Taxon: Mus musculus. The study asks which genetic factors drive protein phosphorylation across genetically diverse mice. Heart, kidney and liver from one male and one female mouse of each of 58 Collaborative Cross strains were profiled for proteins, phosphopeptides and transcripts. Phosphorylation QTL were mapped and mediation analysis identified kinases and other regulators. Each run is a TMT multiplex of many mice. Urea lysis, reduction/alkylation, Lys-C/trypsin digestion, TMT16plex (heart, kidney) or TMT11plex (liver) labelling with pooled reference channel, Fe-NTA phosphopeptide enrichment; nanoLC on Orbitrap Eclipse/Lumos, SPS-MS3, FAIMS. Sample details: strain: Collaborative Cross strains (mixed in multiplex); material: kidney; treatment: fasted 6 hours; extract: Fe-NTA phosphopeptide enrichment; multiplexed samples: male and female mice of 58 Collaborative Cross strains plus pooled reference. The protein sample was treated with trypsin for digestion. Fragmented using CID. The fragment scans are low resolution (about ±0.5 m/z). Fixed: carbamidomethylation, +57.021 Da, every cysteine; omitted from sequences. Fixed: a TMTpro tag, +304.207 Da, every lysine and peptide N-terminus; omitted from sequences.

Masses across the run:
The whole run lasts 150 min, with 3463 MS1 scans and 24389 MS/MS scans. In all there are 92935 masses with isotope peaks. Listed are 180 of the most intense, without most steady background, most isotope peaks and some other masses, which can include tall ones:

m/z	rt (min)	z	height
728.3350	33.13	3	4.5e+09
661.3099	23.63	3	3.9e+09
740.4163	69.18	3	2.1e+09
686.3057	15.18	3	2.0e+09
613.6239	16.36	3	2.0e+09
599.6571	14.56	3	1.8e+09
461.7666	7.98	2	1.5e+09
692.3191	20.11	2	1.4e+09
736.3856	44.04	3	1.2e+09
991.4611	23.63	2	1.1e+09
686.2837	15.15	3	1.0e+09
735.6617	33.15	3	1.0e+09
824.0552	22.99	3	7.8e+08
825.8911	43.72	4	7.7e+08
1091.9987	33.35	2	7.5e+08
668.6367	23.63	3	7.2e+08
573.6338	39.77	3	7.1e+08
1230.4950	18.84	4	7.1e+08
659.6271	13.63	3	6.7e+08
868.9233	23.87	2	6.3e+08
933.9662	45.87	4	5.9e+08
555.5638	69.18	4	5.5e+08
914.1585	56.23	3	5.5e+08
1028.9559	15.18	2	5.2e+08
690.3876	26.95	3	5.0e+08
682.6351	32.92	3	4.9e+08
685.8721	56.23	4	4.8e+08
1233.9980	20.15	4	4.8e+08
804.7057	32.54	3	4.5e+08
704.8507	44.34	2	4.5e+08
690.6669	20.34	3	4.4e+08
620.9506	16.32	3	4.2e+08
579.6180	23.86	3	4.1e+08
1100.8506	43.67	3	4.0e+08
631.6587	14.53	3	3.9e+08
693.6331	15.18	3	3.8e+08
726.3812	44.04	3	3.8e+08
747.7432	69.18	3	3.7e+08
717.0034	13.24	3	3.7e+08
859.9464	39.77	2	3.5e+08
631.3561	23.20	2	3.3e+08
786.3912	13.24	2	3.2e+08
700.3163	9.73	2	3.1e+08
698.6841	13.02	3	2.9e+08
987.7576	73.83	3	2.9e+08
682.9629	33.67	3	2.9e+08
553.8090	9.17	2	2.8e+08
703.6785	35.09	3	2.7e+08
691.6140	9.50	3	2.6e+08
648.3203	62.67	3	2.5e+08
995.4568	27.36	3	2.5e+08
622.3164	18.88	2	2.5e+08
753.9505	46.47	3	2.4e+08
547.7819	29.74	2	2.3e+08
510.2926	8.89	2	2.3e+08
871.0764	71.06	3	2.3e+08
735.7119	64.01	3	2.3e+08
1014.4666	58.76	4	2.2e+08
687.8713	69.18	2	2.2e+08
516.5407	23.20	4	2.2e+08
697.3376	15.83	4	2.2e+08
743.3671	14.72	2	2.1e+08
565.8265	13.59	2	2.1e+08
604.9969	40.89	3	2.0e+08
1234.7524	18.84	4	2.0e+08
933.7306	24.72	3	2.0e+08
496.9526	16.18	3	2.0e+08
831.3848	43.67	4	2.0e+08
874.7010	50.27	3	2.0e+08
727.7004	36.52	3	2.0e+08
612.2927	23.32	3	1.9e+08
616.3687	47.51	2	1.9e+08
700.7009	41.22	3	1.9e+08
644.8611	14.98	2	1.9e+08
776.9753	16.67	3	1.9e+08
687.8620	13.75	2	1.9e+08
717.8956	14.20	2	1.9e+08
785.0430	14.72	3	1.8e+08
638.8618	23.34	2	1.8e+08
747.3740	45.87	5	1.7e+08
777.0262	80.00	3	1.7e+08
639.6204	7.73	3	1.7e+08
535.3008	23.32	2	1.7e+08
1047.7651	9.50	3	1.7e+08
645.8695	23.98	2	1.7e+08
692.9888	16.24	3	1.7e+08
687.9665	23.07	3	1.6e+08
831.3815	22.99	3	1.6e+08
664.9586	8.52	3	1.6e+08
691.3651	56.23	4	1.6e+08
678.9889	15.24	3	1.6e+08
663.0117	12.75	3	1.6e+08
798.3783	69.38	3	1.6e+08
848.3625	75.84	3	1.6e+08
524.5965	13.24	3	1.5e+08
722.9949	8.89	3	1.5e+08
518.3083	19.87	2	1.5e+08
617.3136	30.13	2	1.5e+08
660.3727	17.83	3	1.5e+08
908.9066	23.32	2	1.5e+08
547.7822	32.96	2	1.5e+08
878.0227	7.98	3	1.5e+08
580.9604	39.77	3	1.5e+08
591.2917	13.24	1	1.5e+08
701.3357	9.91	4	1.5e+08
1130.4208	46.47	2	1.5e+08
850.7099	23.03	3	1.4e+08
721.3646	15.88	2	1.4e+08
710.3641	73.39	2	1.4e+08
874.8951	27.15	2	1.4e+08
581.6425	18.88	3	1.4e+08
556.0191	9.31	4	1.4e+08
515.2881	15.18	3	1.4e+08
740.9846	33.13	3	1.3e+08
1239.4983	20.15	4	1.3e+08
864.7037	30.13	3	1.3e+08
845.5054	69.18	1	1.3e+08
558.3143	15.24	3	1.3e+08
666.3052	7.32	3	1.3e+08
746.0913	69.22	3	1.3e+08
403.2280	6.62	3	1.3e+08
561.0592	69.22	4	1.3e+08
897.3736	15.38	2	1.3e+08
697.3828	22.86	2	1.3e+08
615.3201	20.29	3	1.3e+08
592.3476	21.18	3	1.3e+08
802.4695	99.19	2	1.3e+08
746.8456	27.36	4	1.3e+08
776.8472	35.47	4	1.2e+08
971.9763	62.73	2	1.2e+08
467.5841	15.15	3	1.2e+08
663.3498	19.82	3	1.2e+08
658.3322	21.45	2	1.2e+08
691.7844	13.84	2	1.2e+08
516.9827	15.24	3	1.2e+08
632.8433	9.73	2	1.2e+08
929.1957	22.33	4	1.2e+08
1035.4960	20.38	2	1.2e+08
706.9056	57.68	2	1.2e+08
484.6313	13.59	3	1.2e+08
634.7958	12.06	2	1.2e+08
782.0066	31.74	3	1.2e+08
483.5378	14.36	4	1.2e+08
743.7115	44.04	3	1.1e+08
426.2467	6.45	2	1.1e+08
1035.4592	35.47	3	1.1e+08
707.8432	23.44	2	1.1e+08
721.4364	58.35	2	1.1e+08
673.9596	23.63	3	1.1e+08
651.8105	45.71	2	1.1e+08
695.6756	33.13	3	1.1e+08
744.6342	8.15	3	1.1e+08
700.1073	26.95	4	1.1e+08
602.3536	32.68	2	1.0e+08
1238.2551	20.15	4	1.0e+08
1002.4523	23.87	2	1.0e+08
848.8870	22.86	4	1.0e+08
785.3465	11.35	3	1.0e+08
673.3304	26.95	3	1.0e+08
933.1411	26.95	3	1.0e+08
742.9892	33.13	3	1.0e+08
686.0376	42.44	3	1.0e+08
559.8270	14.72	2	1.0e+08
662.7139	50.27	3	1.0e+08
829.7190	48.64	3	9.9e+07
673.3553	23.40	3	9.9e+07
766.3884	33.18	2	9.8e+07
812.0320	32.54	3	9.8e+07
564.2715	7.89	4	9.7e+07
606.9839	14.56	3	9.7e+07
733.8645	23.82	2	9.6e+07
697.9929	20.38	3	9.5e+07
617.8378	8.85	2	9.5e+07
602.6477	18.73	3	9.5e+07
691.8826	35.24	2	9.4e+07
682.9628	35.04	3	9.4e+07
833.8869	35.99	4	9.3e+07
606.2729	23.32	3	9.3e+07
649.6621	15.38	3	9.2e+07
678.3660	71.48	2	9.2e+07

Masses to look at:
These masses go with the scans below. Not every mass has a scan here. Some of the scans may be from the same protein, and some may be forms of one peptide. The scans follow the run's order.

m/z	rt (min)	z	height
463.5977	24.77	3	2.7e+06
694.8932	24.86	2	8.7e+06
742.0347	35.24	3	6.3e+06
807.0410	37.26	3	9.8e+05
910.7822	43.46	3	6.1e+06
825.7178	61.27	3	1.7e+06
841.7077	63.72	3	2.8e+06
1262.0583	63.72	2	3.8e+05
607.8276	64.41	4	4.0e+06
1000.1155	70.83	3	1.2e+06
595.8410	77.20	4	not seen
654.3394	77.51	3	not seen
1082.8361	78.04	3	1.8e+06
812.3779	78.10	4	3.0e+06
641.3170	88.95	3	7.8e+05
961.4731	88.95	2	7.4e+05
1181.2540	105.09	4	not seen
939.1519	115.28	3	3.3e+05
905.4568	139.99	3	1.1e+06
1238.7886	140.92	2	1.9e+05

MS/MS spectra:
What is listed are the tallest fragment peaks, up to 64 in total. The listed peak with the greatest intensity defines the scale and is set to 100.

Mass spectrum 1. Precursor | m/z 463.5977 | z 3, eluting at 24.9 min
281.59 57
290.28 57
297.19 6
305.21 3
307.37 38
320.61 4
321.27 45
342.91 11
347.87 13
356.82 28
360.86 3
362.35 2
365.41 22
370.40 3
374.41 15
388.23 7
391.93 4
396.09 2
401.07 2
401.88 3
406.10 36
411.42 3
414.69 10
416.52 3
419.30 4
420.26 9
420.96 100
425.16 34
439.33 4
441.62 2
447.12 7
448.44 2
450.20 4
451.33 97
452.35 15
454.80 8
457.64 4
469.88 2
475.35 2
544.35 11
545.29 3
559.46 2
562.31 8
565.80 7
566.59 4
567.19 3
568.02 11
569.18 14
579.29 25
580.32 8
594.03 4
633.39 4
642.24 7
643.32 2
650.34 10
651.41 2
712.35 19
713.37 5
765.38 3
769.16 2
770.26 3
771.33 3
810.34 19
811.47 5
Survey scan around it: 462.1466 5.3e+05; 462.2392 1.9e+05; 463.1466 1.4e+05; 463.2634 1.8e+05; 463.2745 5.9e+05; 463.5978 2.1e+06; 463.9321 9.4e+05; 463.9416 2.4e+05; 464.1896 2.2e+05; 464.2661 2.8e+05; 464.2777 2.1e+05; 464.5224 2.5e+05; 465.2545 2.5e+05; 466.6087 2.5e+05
Putative peptide: GLS[Phospho]PAQK (99%)
From: Zinc finger protein 638 (Znf638, Q61464)
Assigned peaks: y(1) +K at 451.33, y(2) +Q at 579.29, y(2)^2 at 290.28, y(3) +A at 650.34, y(4)^2 +P at 374.41, b(2) +GL at 475.35, b(3) +S[Phospho] at 642.24, b(5) +PA at 810.34, b(5)^2 at 406.10, b(3)-H3PO4 at 544.35, b(4)-H3PO4^2 at 321.27, b(5)-H3PO4 at 712.35, b(5)-H3PO4^2 at 356.82, b(6)-H3PO4^2 at 420.96, y(1) M+1 at 452.35, b(3)-H3PO4 M+1 at 545.29, y(2) M+1 at 580.32, b(3) M+1 at 643.32, y(3) M+1 at 651.41, b(5)-H3PO4 M+1 at 713.37, b(5) M+1 at 811.47

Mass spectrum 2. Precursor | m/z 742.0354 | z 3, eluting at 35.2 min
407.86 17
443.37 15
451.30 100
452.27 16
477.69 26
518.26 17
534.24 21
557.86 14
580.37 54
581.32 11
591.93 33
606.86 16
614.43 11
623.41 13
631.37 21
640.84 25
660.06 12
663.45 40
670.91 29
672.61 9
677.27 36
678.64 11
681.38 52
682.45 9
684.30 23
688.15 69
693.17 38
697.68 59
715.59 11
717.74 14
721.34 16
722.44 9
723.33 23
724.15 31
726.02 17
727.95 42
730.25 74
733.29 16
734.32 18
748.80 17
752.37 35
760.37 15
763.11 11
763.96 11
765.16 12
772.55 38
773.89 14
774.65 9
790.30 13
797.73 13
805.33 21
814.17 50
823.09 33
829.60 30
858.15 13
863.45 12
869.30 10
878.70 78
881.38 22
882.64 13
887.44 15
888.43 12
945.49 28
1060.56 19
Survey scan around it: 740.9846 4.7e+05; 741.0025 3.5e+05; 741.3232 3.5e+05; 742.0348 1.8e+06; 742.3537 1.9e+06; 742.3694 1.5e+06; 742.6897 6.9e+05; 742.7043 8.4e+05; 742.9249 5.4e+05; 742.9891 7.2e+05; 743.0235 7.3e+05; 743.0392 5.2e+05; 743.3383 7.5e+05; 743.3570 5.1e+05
Putative peptide: SAEES[Phospho]PSGTLEATEK (85%) or SAEESPS[Phospho]GTLEATEK (5%)
From: Zinc finger protein 638 (Znf638, Q61464)
Assigned peaks (first sequence): y(1) +K at 451.30, y(2) +E at 580.37, y(3) +T at 681.38, y(4) +A at 752.37, b(4) at 721.34, b(12)^2 at 772.55, b(13)^2 +T at 823.09, y(5)-H2O at 863.45, b(5)-H3PO4 at 790.30, b(9)-H2O^2 at 606.86, b(10)-H3PO4^2 at 623.41, b(11)-H2O^2 at 727.95, b(12)-H3PO4^2 at 723.33, b(13)-H3PO4^2 at 773.89, y(5) or y(13)^2 at 881.38, b(6)-H3PO4 or b(14)^2 at 887.44, y(1) M+1 at 452.27, y(2) M+1 at 581.32, y(3) M+1 at 682.45, b(4) M+1 at 722.44

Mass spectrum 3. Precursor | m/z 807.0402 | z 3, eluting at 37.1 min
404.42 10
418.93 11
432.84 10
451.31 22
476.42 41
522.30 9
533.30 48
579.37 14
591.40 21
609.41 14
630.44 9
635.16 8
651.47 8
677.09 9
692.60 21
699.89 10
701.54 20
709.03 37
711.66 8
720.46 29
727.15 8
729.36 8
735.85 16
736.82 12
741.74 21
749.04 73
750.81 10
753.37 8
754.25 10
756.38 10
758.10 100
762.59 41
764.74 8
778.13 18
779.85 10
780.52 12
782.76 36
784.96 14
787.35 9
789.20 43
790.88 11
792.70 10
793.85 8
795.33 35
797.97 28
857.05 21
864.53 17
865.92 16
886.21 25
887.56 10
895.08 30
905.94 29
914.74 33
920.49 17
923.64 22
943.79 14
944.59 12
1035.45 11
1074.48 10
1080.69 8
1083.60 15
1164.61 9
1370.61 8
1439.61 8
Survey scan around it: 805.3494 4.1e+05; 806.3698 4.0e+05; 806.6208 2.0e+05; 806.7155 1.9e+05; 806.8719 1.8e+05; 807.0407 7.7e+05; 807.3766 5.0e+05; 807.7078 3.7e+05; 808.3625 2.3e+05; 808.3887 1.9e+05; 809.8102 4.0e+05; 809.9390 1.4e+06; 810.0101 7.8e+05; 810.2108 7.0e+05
Putative peptide: VEPPHSS[Phospho]HEDLTDDLSTR (70%) or VEPPHS[Phospho]SHEDLTDDLSTR (30%)
From: Transmembrane protein 94 (Tmem94, Q7TSH8)
Assigned peaks (first sequence): y(4) at 476.42, y(5) +D at 591.40, y(8) +LTD at 920.49, y(9) +D at 1035.45, y(10) +E at 1164.61, y(11)^2 +H at 651.47, y(16)^2 at 943.79, b(2) +VE at 533.30, b(3) +P at 630.44, b(5) +PH at 864.53, b(5)^2 at 432.84, b(10)^2 at 750.81, b(13)^2 +LTD at 914.74, b(17)^3 at 749.04, y(12)-H3PO4 at 1370.61, y(13)-H3PO4^2 at 729.36, b(8)-H3PO4^2 at 579.37, b(10)-H3PO4^2 at 701.54, b(11)-H3PO4^2 at 758.10, b(13)-H3PO4^2 at 865.92, b(13)-H2O^2 at 905.94, b(1) or y(7)^2 at 404.42, y(14)-H3PO4^2 or b(11)-H2O^2 at 797.97, b(14)-H3PO4^2 or a(6) at 923.64

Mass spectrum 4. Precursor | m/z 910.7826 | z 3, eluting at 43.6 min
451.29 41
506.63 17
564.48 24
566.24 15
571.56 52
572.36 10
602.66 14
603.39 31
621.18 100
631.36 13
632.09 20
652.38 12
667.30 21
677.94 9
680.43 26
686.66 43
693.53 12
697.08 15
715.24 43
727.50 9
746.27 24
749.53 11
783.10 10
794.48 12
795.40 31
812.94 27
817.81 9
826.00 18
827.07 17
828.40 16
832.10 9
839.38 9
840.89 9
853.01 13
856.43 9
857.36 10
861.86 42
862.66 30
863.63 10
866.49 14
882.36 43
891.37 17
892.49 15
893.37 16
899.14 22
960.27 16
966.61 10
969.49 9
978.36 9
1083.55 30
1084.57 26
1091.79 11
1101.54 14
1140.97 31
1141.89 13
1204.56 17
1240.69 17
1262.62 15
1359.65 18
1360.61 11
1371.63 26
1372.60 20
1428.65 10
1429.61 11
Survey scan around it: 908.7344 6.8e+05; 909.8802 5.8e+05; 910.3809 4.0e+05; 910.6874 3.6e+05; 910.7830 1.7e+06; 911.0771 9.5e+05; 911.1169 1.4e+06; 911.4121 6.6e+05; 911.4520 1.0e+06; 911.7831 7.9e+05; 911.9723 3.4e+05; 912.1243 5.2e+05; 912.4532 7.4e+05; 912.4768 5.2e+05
Putative peptide: GHVQSAQEVMGPES[Phospho]DTELK (75%) or GHVQSAQEVMGPESDT[Phospho]ELK (25%)
From: Nuclear receptor coactivator 7 (Ncoa7, Q6DFV7)
Assigned peaks (first sequence): y(1) +K at 451.29, y(2) +L at 564.48, y(3) +E at 693.53, y(4) +T at 794.48, y(7)^2 +ES[Phospho]D at 603.39, y(9) +GP at 1359.65, y(9)^2 at 680.43, y(11)^2 +VM at 795.40, b(8)^2 at 571.56, b(9) +V at 1240.69, b(9)^2 at 621.18, b(10) +M at 1371.63, b(10)^2 at 686.66, b(11) +G at 1428.65, b(11)^2 at 715.24, b(13)^2 +PE at 828.40, b(18)^2 at 1140.97, y(8)-H3PO4 at 1204.56, y(9)-H3PO4^2 at 631.36, y(10)-H3PO4^2 at 697.08, b(6)-H2O at 866.49, b(18)-H3PO4^2 at 1091.79, y(9) M+1 at 1360.61, b(10) M+1 at 1372.60, b(11) M+1 at 1429.61

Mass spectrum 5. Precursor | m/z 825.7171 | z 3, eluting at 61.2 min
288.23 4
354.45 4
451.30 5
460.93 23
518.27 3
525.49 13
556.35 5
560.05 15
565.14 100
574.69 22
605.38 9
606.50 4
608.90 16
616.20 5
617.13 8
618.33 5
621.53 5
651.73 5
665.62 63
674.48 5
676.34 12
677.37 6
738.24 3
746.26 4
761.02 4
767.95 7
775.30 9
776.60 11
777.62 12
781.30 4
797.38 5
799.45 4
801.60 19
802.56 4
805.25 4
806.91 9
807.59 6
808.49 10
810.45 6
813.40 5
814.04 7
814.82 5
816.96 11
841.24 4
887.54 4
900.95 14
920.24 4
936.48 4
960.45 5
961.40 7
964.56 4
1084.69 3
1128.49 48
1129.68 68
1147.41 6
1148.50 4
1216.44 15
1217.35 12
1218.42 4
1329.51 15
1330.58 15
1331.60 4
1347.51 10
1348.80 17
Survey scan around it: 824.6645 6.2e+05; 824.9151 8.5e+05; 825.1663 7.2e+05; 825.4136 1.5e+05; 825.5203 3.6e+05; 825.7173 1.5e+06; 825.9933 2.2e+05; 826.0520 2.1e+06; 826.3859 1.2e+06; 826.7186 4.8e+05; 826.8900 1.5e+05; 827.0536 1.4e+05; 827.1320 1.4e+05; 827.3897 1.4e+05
Putative peptide: ACSDS[Phospho]LESIPAGQVASDDLR (70%) or ACS[Phospho]DSLESIPAGQVASDDLR (25%)
From: Nischarin (Nisch, Q80TM9)
Assigned peaks (first sequence): y(2) +LR at 288.23, y(6) at 676.34, y(7) +V at 775.30, y(9) +GQ at 960.45, y(11) +PA at 1128.49, y(11)^2 at 565.14, b(4) at 738.24, b(7) +S[Phospho]LE at 1147.41, b(9) +SI at 1347.51, y(18)-H2O^2 at 961.40, b(8)-H2O at 1216.44, b(9)-H2O at 1329.51, y(5) or b(3)-H2O at 605.38, y(6) M+1 at 677.37, b(7) M+1 at 1148.50, b(8)-H2O M+1 at 1217.35, b(9)-H2O M+1 at 1330.58

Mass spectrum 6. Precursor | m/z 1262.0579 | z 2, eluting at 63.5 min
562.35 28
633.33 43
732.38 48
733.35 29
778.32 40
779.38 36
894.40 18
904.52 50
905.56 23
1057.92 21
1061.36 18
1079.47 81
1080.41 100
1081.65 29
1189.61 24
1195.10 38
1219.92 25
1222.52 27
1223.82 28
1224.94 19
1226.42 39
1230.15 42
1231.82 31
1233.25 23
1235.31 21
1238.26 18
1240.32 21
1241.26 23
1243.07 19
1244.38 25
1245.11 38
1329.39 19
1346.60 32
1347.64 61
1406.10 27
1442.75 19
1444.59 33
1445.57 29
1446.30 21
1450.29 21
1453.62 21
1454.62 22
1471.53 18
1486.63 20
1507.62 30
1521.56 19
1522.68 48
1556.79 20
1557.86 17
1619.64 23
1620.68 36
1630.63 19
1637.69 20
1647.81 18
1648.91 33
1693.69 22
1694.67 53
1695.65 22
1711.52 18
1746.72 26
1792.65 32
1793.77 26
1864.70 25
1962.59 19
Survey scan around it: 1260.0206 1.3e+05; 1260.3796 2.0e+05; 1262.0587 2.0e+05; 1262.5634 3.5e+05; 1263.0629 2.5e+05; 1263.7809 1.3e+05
Putative peptide: GTVAVGDS[Phospho]EEDGEDVFEVER (99%)
From: M-phase phosphoprotein 8 (Mphosph8, Q3TYA6)
Assigned peaks: y(6) at 778.32, y(9) +GED at 1079.47, y(13) at 1619.64, b(3) +GTV at 562.35, b(4) +A at 633.33, b(5) +V at 732.38, b(7) +GD at 904.52, b(11) at 1444.59, b(13) +GE at 1630.63, y(13)-H3PO4 at 1521.56, y(15)-H3PO4 at 1693.69, y(16)-H3PO4 at 1792.65, b(11)-H3PO4 at 1346.60, b(14)-H3PO4 at 1647.81, b(15)-H3PO4 at 1746.72, b(5) M+1 at 733.35, b(7) M+1 at 905.56, b(11) M+1 at 1445.57, y(16)-H3PO4 M+1 at 1793.77

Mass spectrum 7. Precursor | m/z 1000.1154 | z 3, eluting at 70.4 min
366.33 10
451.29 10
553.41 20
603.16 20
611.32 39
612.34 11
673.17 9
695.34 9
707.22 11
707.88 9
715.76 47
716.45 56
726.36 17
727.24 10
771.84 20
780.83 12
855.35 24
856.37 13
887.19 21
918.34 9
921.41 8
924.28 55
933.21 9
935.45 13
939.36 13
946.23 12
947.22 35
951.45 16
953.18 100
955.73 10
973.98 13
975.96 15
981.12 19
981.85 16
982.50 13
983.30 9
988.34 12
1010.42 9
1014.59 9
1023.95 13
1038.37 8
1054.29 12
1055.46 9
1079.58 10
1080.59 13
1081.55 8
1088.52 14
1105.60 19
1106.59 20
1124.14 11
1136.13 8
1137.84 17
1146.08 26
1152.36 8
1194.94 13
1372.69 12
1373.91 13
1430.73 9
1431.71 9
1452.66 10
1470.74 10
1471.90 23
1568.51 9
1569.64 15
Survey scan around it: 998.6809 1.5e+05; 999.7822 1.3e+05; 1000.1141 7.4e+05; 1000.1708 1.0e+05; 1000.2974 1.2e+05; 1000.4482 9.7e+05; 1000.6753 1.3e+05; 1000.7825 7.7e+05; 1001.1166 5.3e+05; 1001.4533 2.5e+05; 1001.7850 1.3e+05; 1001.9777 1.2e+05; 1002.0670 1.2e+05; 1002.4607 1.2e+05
Putative peptide: GYTS[Phospho]EDDTWEPEVHLEDCK (75%) or GYT[Phospho]SEDDTWEPEVHLEDCK (20%)
From: M-phase phosphoprotein 8 (Mphosph8, Q3TYA6)
Assigned peaks (first sequence): y(1) +K at 451.29, y(2) +C at 611.32, y(3) +D at 726.36, y(4) +E at 855.35, y(6) +HL at 1105.60, y(6)^2 at 553.41, y(9) +PEV at 1430.73, y(9)^2 at 715.76, y(10)^2 +E at 780.83, y(12)^2 +TW at 924.28, y(13)^2 +D at 981.85, b(7) at 1152.36, b(10) +TWE at 1568.51, b(13)^2 +PEV at 947.22, b(17)^2 at 1194.94, y(5)-NH3 at 951.45, b(4)-H3PO4 at 695.34, b(6)-H3PO4 at 939.36, y(2) M+1 at 612.34, y(3) M+1 at 727.24, y(4) M+1 at 856.37, y(9) M+1 at 1431.71

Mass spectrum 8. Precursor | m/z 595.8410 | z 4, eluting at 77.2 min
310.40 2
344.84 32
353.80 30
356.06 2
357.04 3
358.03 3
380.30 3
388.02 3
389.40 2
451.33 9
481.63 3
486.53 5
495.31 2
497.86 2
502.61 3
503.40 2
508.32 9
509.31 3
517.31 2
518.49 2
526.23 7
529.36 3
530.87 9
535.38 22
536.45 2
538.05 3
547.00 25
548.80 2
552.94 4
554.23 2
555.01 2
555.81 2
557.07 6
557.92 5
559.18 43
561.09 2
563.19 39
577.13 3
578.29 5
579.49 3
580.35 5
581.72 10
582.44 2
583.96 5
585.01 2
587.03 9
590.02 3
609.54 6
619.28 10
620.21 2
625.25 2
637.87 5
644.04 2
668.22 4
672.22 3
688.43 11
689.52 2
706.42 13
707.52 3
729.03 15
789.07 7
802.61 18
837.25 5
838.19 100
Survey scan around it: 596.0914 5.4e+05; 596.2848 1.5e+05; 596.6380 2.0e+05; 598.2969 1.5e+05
Putative peptide: KLS[Phospho]NPDIFAPTGK (99%)
From: Microtubule-associated serine/threonine-protein kinase 2 (Mast2, Q60592)
Assigned peaks: y(1) +K at 451.33, y(2) +G at 508.32, y(4) +PT at 706.42, y(4)^2 at 353.80, b(7)^2 at 729.03, b(8)^2 +F at 802.61, b(9)^2 +A at 838.19, y(4)-H2O at 688.43, b(4)-H3PO4^2 at 517.31, b(9)-H3PO4^2 at 789.07, y(4)-H2O M+1 at 689.52, y(4) M+1 at 707.52

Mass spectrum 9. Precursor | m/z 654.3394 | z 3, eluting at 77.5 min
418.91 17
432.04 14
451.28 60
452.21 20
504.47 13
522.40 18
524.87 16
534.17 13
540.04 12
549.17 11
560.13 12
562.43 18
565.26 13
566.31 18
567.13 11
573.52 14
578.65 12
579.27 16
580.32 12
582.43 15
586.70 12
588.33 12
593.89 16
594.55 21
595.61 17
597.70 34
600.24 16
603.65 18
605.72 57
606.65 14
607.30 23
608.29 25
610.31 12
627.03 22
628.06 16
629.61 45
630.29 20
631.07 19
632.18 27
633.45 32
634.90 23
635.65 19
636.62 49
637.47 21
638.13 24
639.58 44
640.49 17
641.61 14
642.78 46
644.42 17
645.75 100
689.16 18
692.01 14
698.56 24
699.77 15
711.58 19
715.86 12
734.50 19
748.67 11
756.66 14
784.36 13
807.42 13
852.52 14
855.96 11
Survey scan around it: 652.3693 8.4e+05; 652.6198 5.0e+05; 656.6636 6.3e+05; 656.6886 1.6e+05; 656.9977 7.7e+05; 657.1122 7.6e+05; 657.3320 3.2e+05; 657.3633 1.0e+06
Putative peptide: unidentified

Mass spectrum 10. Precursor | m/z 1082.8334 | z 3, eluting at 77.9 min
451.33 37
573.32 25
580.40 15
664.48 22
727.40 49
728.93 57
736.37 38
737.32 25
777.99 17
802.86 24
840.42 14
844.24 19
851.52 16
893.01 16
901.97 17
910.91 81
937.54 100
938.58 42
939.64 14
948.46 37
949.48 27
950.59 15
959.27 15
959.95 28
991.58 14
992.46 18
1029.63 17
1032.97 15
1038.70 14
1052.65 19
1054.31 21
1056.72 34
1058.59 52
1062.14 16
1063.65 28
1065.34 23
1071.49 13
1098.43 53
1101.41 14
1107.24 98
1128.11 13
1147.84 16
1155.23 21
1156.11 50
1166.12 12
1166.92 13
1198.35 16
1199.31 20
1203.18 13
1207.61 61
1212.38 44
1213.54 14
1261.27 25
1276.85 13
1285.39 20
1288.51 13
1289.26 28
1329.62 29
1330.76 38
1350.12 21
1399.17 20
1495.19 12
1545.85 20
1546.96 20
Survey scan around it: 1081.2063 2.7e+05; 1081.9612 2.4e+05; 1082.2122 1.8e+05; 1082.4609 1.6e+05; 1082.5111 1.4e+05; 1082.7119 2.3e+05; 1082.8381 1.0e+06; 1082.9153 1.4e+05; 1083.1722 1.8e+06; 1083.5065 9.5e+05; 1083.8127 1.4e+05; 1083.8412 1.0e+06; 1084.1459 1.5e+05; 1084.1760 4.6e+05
Putative peptide: AQS[Phospho]YPDNHQEFTDYDNPIFEK (99%)
From: mitogen-activated protein kinase kinase kinase (Map3k2, G5E8L8)
Assigned peaks: y(1) +K at 451.33, y(2) +E at 580.40, y(3) +F at 727.40, y(4) +I at 840.42, y(5) +P at 937.54, y(8) +YDN at 1329.62, y(10) +TD at 1545.85, y(15)^2 at 1101.41, y(18)^2 +YPD at 1288.51, b(10)^2 at 777.99, b(11)^2 +F at 851.52, b(12)^2 +T at 901.97, b(13)^2 +D at 959.27, b(15)^2 +YD at 1098.43, b(3)-H3PO4 at 573.32, b(4)-H3PO4 at 736.37, b(6)-H3PO4 at 948.46, b(9)-H3PO4^2 at 664.48, b(10)-H3PO4^2 at 728.93, b(12)-H2O^2 at 893.01, b(19)-H3PO4^2 at 1285.39, b(17)-H3PO4^2 or b(16)^2 at 1155.23, y(5) M+1 at 938.58, b(6)-H3PO4 M+1 at 949.48, y(10) M+1 at 1546.96

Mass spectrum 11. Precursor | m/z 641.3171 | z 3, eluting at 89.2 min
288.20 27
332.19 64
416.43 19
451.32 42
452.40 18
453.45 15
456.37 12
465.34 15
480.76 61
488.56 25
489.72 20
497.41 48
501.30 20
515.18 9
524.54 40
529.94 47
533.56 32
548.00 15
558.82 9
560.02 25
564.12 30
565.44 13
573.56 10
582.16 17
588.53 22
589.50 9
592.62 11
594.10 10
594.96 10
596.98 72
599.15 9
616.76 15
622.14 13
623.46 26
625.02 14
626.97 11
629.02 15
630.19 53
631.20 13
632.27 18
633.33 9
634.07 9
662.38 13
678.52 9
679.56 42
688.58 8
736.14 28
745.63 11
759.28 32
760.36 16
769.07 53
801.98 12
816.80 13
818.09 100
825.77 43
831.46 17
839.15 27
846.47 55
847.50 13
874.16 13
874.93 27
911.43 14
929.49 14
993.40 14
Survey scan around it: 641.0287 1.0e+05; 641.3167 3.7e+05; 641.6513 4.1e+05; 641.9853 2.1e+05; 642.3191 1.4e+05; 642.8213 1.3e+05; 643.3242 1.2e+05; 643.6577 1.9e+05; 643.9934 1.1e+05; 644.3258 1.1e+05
Putative peptide: AVS[Phospho]WTFSEENVIR (98%)
From: Thioredoxin-related transmembrane protein 2 (Tmx2, Q9D710)
Assigned peaks: y(2) +IR at 288.20, y(4) +NV at 501.30, y(5) +E at 630.19, y(7) +SE at 846.47, y(8) +F at 993.40, y(8)^2 at 497.41, y(9)^2 +T at 548.00, b(5) at 929.49, b(11)^2 at 818.09, b(5)-H3PO4 at 831.46, b(5)-H2O at 911.43, b(6)-H2O^2 at 529.94, b(7)-H3PO4^2 at 533.56, b(9)-H3PO4^2 at 662.38, b(11)-H3PO4^2 at 769.07, y(6) or b(10)-H2O^2 at 759.28, y(5) M+1 at 631.20, y(7) M+1 at 847.50

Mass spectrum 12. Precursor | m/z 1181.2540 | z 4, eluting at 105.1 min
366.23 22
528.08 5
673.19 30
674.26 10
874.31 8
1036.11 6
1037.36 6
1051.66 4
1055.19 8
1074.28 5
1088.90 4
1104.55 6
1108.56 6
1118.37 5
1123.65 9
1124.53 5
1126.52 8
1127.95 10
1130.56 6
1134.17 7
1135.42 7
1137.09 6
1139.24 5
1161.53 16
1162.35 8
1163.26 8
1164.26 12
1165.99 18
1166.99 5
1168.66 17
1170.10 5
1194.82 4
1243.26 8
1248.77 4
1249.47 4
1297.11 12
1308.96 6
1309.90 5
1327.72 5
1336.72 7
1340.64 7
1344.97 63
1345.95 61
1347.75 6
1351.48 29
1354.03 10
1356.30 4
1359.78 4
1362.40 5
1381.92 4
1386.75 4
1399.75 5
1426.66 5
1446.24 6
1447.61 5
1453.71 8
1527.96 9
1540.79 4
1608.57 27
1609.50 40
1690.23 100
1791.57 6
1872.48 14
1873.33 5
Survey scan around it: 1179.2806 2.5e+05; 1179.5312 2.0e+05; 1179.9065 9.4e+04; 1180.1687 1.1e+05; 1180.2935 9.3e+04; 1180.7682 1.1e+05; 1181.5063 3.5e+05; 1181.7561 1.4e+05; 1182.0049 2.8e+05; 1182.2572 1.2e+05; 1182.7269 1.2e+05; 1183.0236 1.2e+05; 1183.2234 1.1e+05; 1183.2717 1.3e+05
Putative peptide: unidentified

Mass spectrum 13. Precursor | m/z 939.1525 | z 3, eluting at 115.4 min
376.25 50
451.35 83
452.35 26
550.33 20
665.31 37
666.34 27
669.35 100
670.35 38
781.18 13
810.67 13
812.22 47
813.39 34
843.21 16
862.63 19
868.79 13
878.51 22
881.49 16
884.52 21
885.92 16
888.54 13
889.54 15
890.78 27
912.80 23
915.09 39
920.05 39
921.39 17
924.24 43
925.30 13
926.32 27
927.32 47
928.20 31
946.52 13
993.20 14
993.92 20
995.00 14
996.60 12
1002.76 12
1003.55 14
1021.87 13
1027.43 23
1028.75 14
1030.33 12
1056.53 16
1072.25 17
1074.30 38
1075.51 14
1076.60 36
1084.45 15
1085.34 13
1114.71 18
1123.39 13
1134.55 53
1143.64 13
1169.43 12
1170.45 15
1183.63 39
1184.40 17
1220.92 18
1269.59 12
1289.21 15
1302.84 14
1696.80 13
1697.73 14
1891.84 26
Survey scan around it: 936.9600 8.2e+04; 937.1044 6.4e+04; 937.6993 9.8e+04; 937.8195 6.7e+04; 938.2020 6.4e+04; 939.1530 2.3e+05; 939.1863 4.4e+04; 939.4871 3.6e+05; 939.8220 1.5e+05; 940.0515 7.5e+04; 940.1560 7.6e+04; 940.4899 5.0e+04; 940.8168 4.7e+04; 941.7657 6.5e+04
Putative peptide: APPVPGAVSGGS[Phospho]GEVDELFDVK (55%) or APPVPGAVS[Phospho]GGSGEVDELFDVK (45%)
From: Coatomer subunit epsilon (Cope, O89079)
Assigned peaks (first sequence): y(1) +K at 451.35, y(2) +V at 550.33, y(3) +D at 665.31, y(4) +F at 812.22, y(7) +DEL at 1169.43, y(13)^2 at 868.79, y(18)^2 at 1074.30, y(21)^2 +PPV at 1220.92, b(1) +A at 376.25, b(4) +PPV at 669.35, b(16)^2 at 881.49, b(18)^2 +EL at 1002.76, y(19)-H2O^2 at 1114.71, b(19)-H3PO4^2 at 1027.43, b(20)-H3PO4^2 at 1084.45, b(21)-H3PO4^2 at 1134.55, y(19)^2 or y(20)-H3PO4^2 at 1123.39, y(1) M+1 at 452.35, b(4) M+1 at 670.35

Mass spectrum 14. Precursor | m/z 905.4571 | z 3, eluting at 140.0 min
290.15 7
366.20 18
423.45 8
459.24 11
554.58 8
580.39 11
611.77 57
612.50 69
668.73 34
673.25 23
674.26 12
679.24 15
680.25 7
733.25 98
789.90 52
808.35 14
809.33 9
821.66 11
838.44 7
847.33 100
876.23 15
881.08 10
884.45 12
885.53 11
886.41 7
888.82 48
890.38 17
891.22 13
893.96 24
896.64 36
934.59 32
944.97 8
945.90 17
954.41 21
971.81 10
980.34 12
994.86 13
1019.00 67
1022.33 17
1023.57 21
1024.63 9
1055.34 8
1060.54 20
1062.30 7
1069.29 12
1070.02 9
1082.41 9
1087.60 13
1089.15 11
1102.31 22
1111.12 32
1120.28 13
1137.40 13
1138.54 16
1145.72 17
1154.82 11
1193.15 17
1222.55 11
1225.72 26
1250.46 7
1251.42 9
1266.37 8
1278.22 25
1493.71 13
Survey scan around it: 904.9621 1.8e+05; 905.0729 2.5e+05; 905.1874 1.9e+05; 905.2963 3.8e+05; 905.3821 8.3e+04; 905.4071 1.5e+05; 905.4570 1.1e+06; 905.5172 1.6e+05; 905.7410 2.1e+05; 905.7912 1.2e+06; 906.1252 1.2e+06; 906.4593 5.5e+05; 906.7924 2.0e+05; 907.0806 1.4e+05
Putative peptide: unidentified

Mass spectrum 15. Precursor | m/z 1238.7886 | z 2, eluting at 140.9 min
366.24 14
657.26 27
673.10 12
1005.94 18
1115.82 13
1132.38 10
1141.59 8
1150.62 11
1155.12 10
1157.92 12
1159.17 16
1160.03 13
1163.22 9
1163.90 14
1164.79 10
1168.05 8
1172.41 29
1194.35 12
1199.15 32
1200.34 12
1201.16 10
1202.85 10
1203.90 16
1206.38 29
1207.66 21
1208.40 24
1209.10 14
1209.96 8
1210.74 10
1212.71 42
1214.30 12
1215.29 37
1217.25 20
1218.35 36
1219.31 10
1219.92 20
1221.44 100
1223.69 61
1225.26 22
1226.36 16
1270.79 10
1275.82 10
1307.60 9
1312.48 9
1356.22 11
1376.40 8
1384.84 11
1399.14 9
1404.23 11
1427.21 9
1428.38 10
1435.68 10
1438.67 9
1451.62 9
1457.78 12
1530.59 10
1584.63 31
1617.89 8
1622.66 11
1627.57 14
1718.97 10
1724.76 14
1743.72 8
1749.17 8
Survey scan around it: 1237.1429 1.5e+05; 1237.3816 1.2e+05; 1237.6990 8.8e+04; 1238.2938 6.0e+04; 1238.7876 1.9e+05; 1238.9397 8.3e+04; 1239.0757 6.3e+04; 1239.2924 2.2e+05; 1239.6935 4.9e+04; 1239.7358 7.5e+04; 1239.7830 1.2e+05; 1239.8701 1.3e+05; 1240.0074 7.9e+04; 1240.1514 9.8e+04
Putative peptide: no peptide assigned

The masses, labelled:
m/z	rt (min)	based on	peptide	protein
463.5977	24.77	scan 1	GLS[Phospho]PAQK	Znf638
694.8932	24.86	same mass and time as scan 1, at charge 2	GLS[Phospho]PAQK	Znf638
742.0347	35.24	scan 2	SAEES[Phospho]PSGTLEATEK (site uncertain)	Znf638
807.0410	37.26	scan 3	VEPPHSS[Phospho]HEDLTDDLSTR (site uncertain)	Tmem94
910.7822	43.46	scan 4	GHVQSAQEVMGPES[Phospho]DTELK (site uncertain)	Ncoa7
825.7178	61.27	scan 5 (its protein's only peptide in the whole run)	ACSDS[Phospho]LESIPAGQVASDDLR (site uncertain)	Nisch (rests on one peptide)
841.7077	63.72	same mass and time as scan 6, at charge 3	GTVAVGDS[Phospho]EEDGEDVFEVER	Mphosph8
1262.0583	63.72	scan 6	GTVAVGDS[Phospho]EEDGEDVFEVER	Mphosph8
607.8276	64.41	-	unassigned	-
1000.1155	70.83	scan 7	GYTS[Phospho]EDDTWEPEVHLEDCK (site uncertain)	Mphosph8
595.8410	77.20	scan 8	KLS[Phospho]NPDIFAPTGK	Mast2
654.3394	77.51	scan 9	unassigned	-
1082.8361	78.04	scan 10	AQS[Phospho]YPDNHQEFTDYDNPIFEK	Map3k2
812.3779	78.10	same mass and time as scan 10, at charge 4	AQS[Phospho]YPDNHQEFTDYDNPIFEK	Map3k2
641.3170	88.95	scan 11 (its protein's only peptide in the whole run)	AVS[Phospho]WTFSEENVIR	Tmx2 (rests on one peptide)
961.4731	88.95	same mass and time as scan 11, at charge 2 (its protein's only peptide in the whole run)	AVS[Phospho]WTFSEENVIR	Tmx2 (rests on one peptide)
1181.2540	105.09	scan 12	unassigned	-
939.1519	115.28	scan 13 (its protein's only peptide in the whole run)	APPVPGAVSGGS[Phospho]GEVDELFDVK (site uncertain)	Cope (rests on one peptide)
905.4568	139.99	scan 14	unassigned	-
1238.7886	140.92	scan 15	unassigned	-

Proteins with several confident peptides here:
- Scans 1 and 2: 2 peptides of Zinc finger protein 638 (Znf638, Q61464). These scans cover residues 604-610 and 877-891 of its 1960 residues.
- Scans 6 and 7: 2 peptides of M-phase phosphoprotein 8 (Mphosph8, Q3TYA6). These scans cover residues 44-63 and 82-100 of its 858 residues.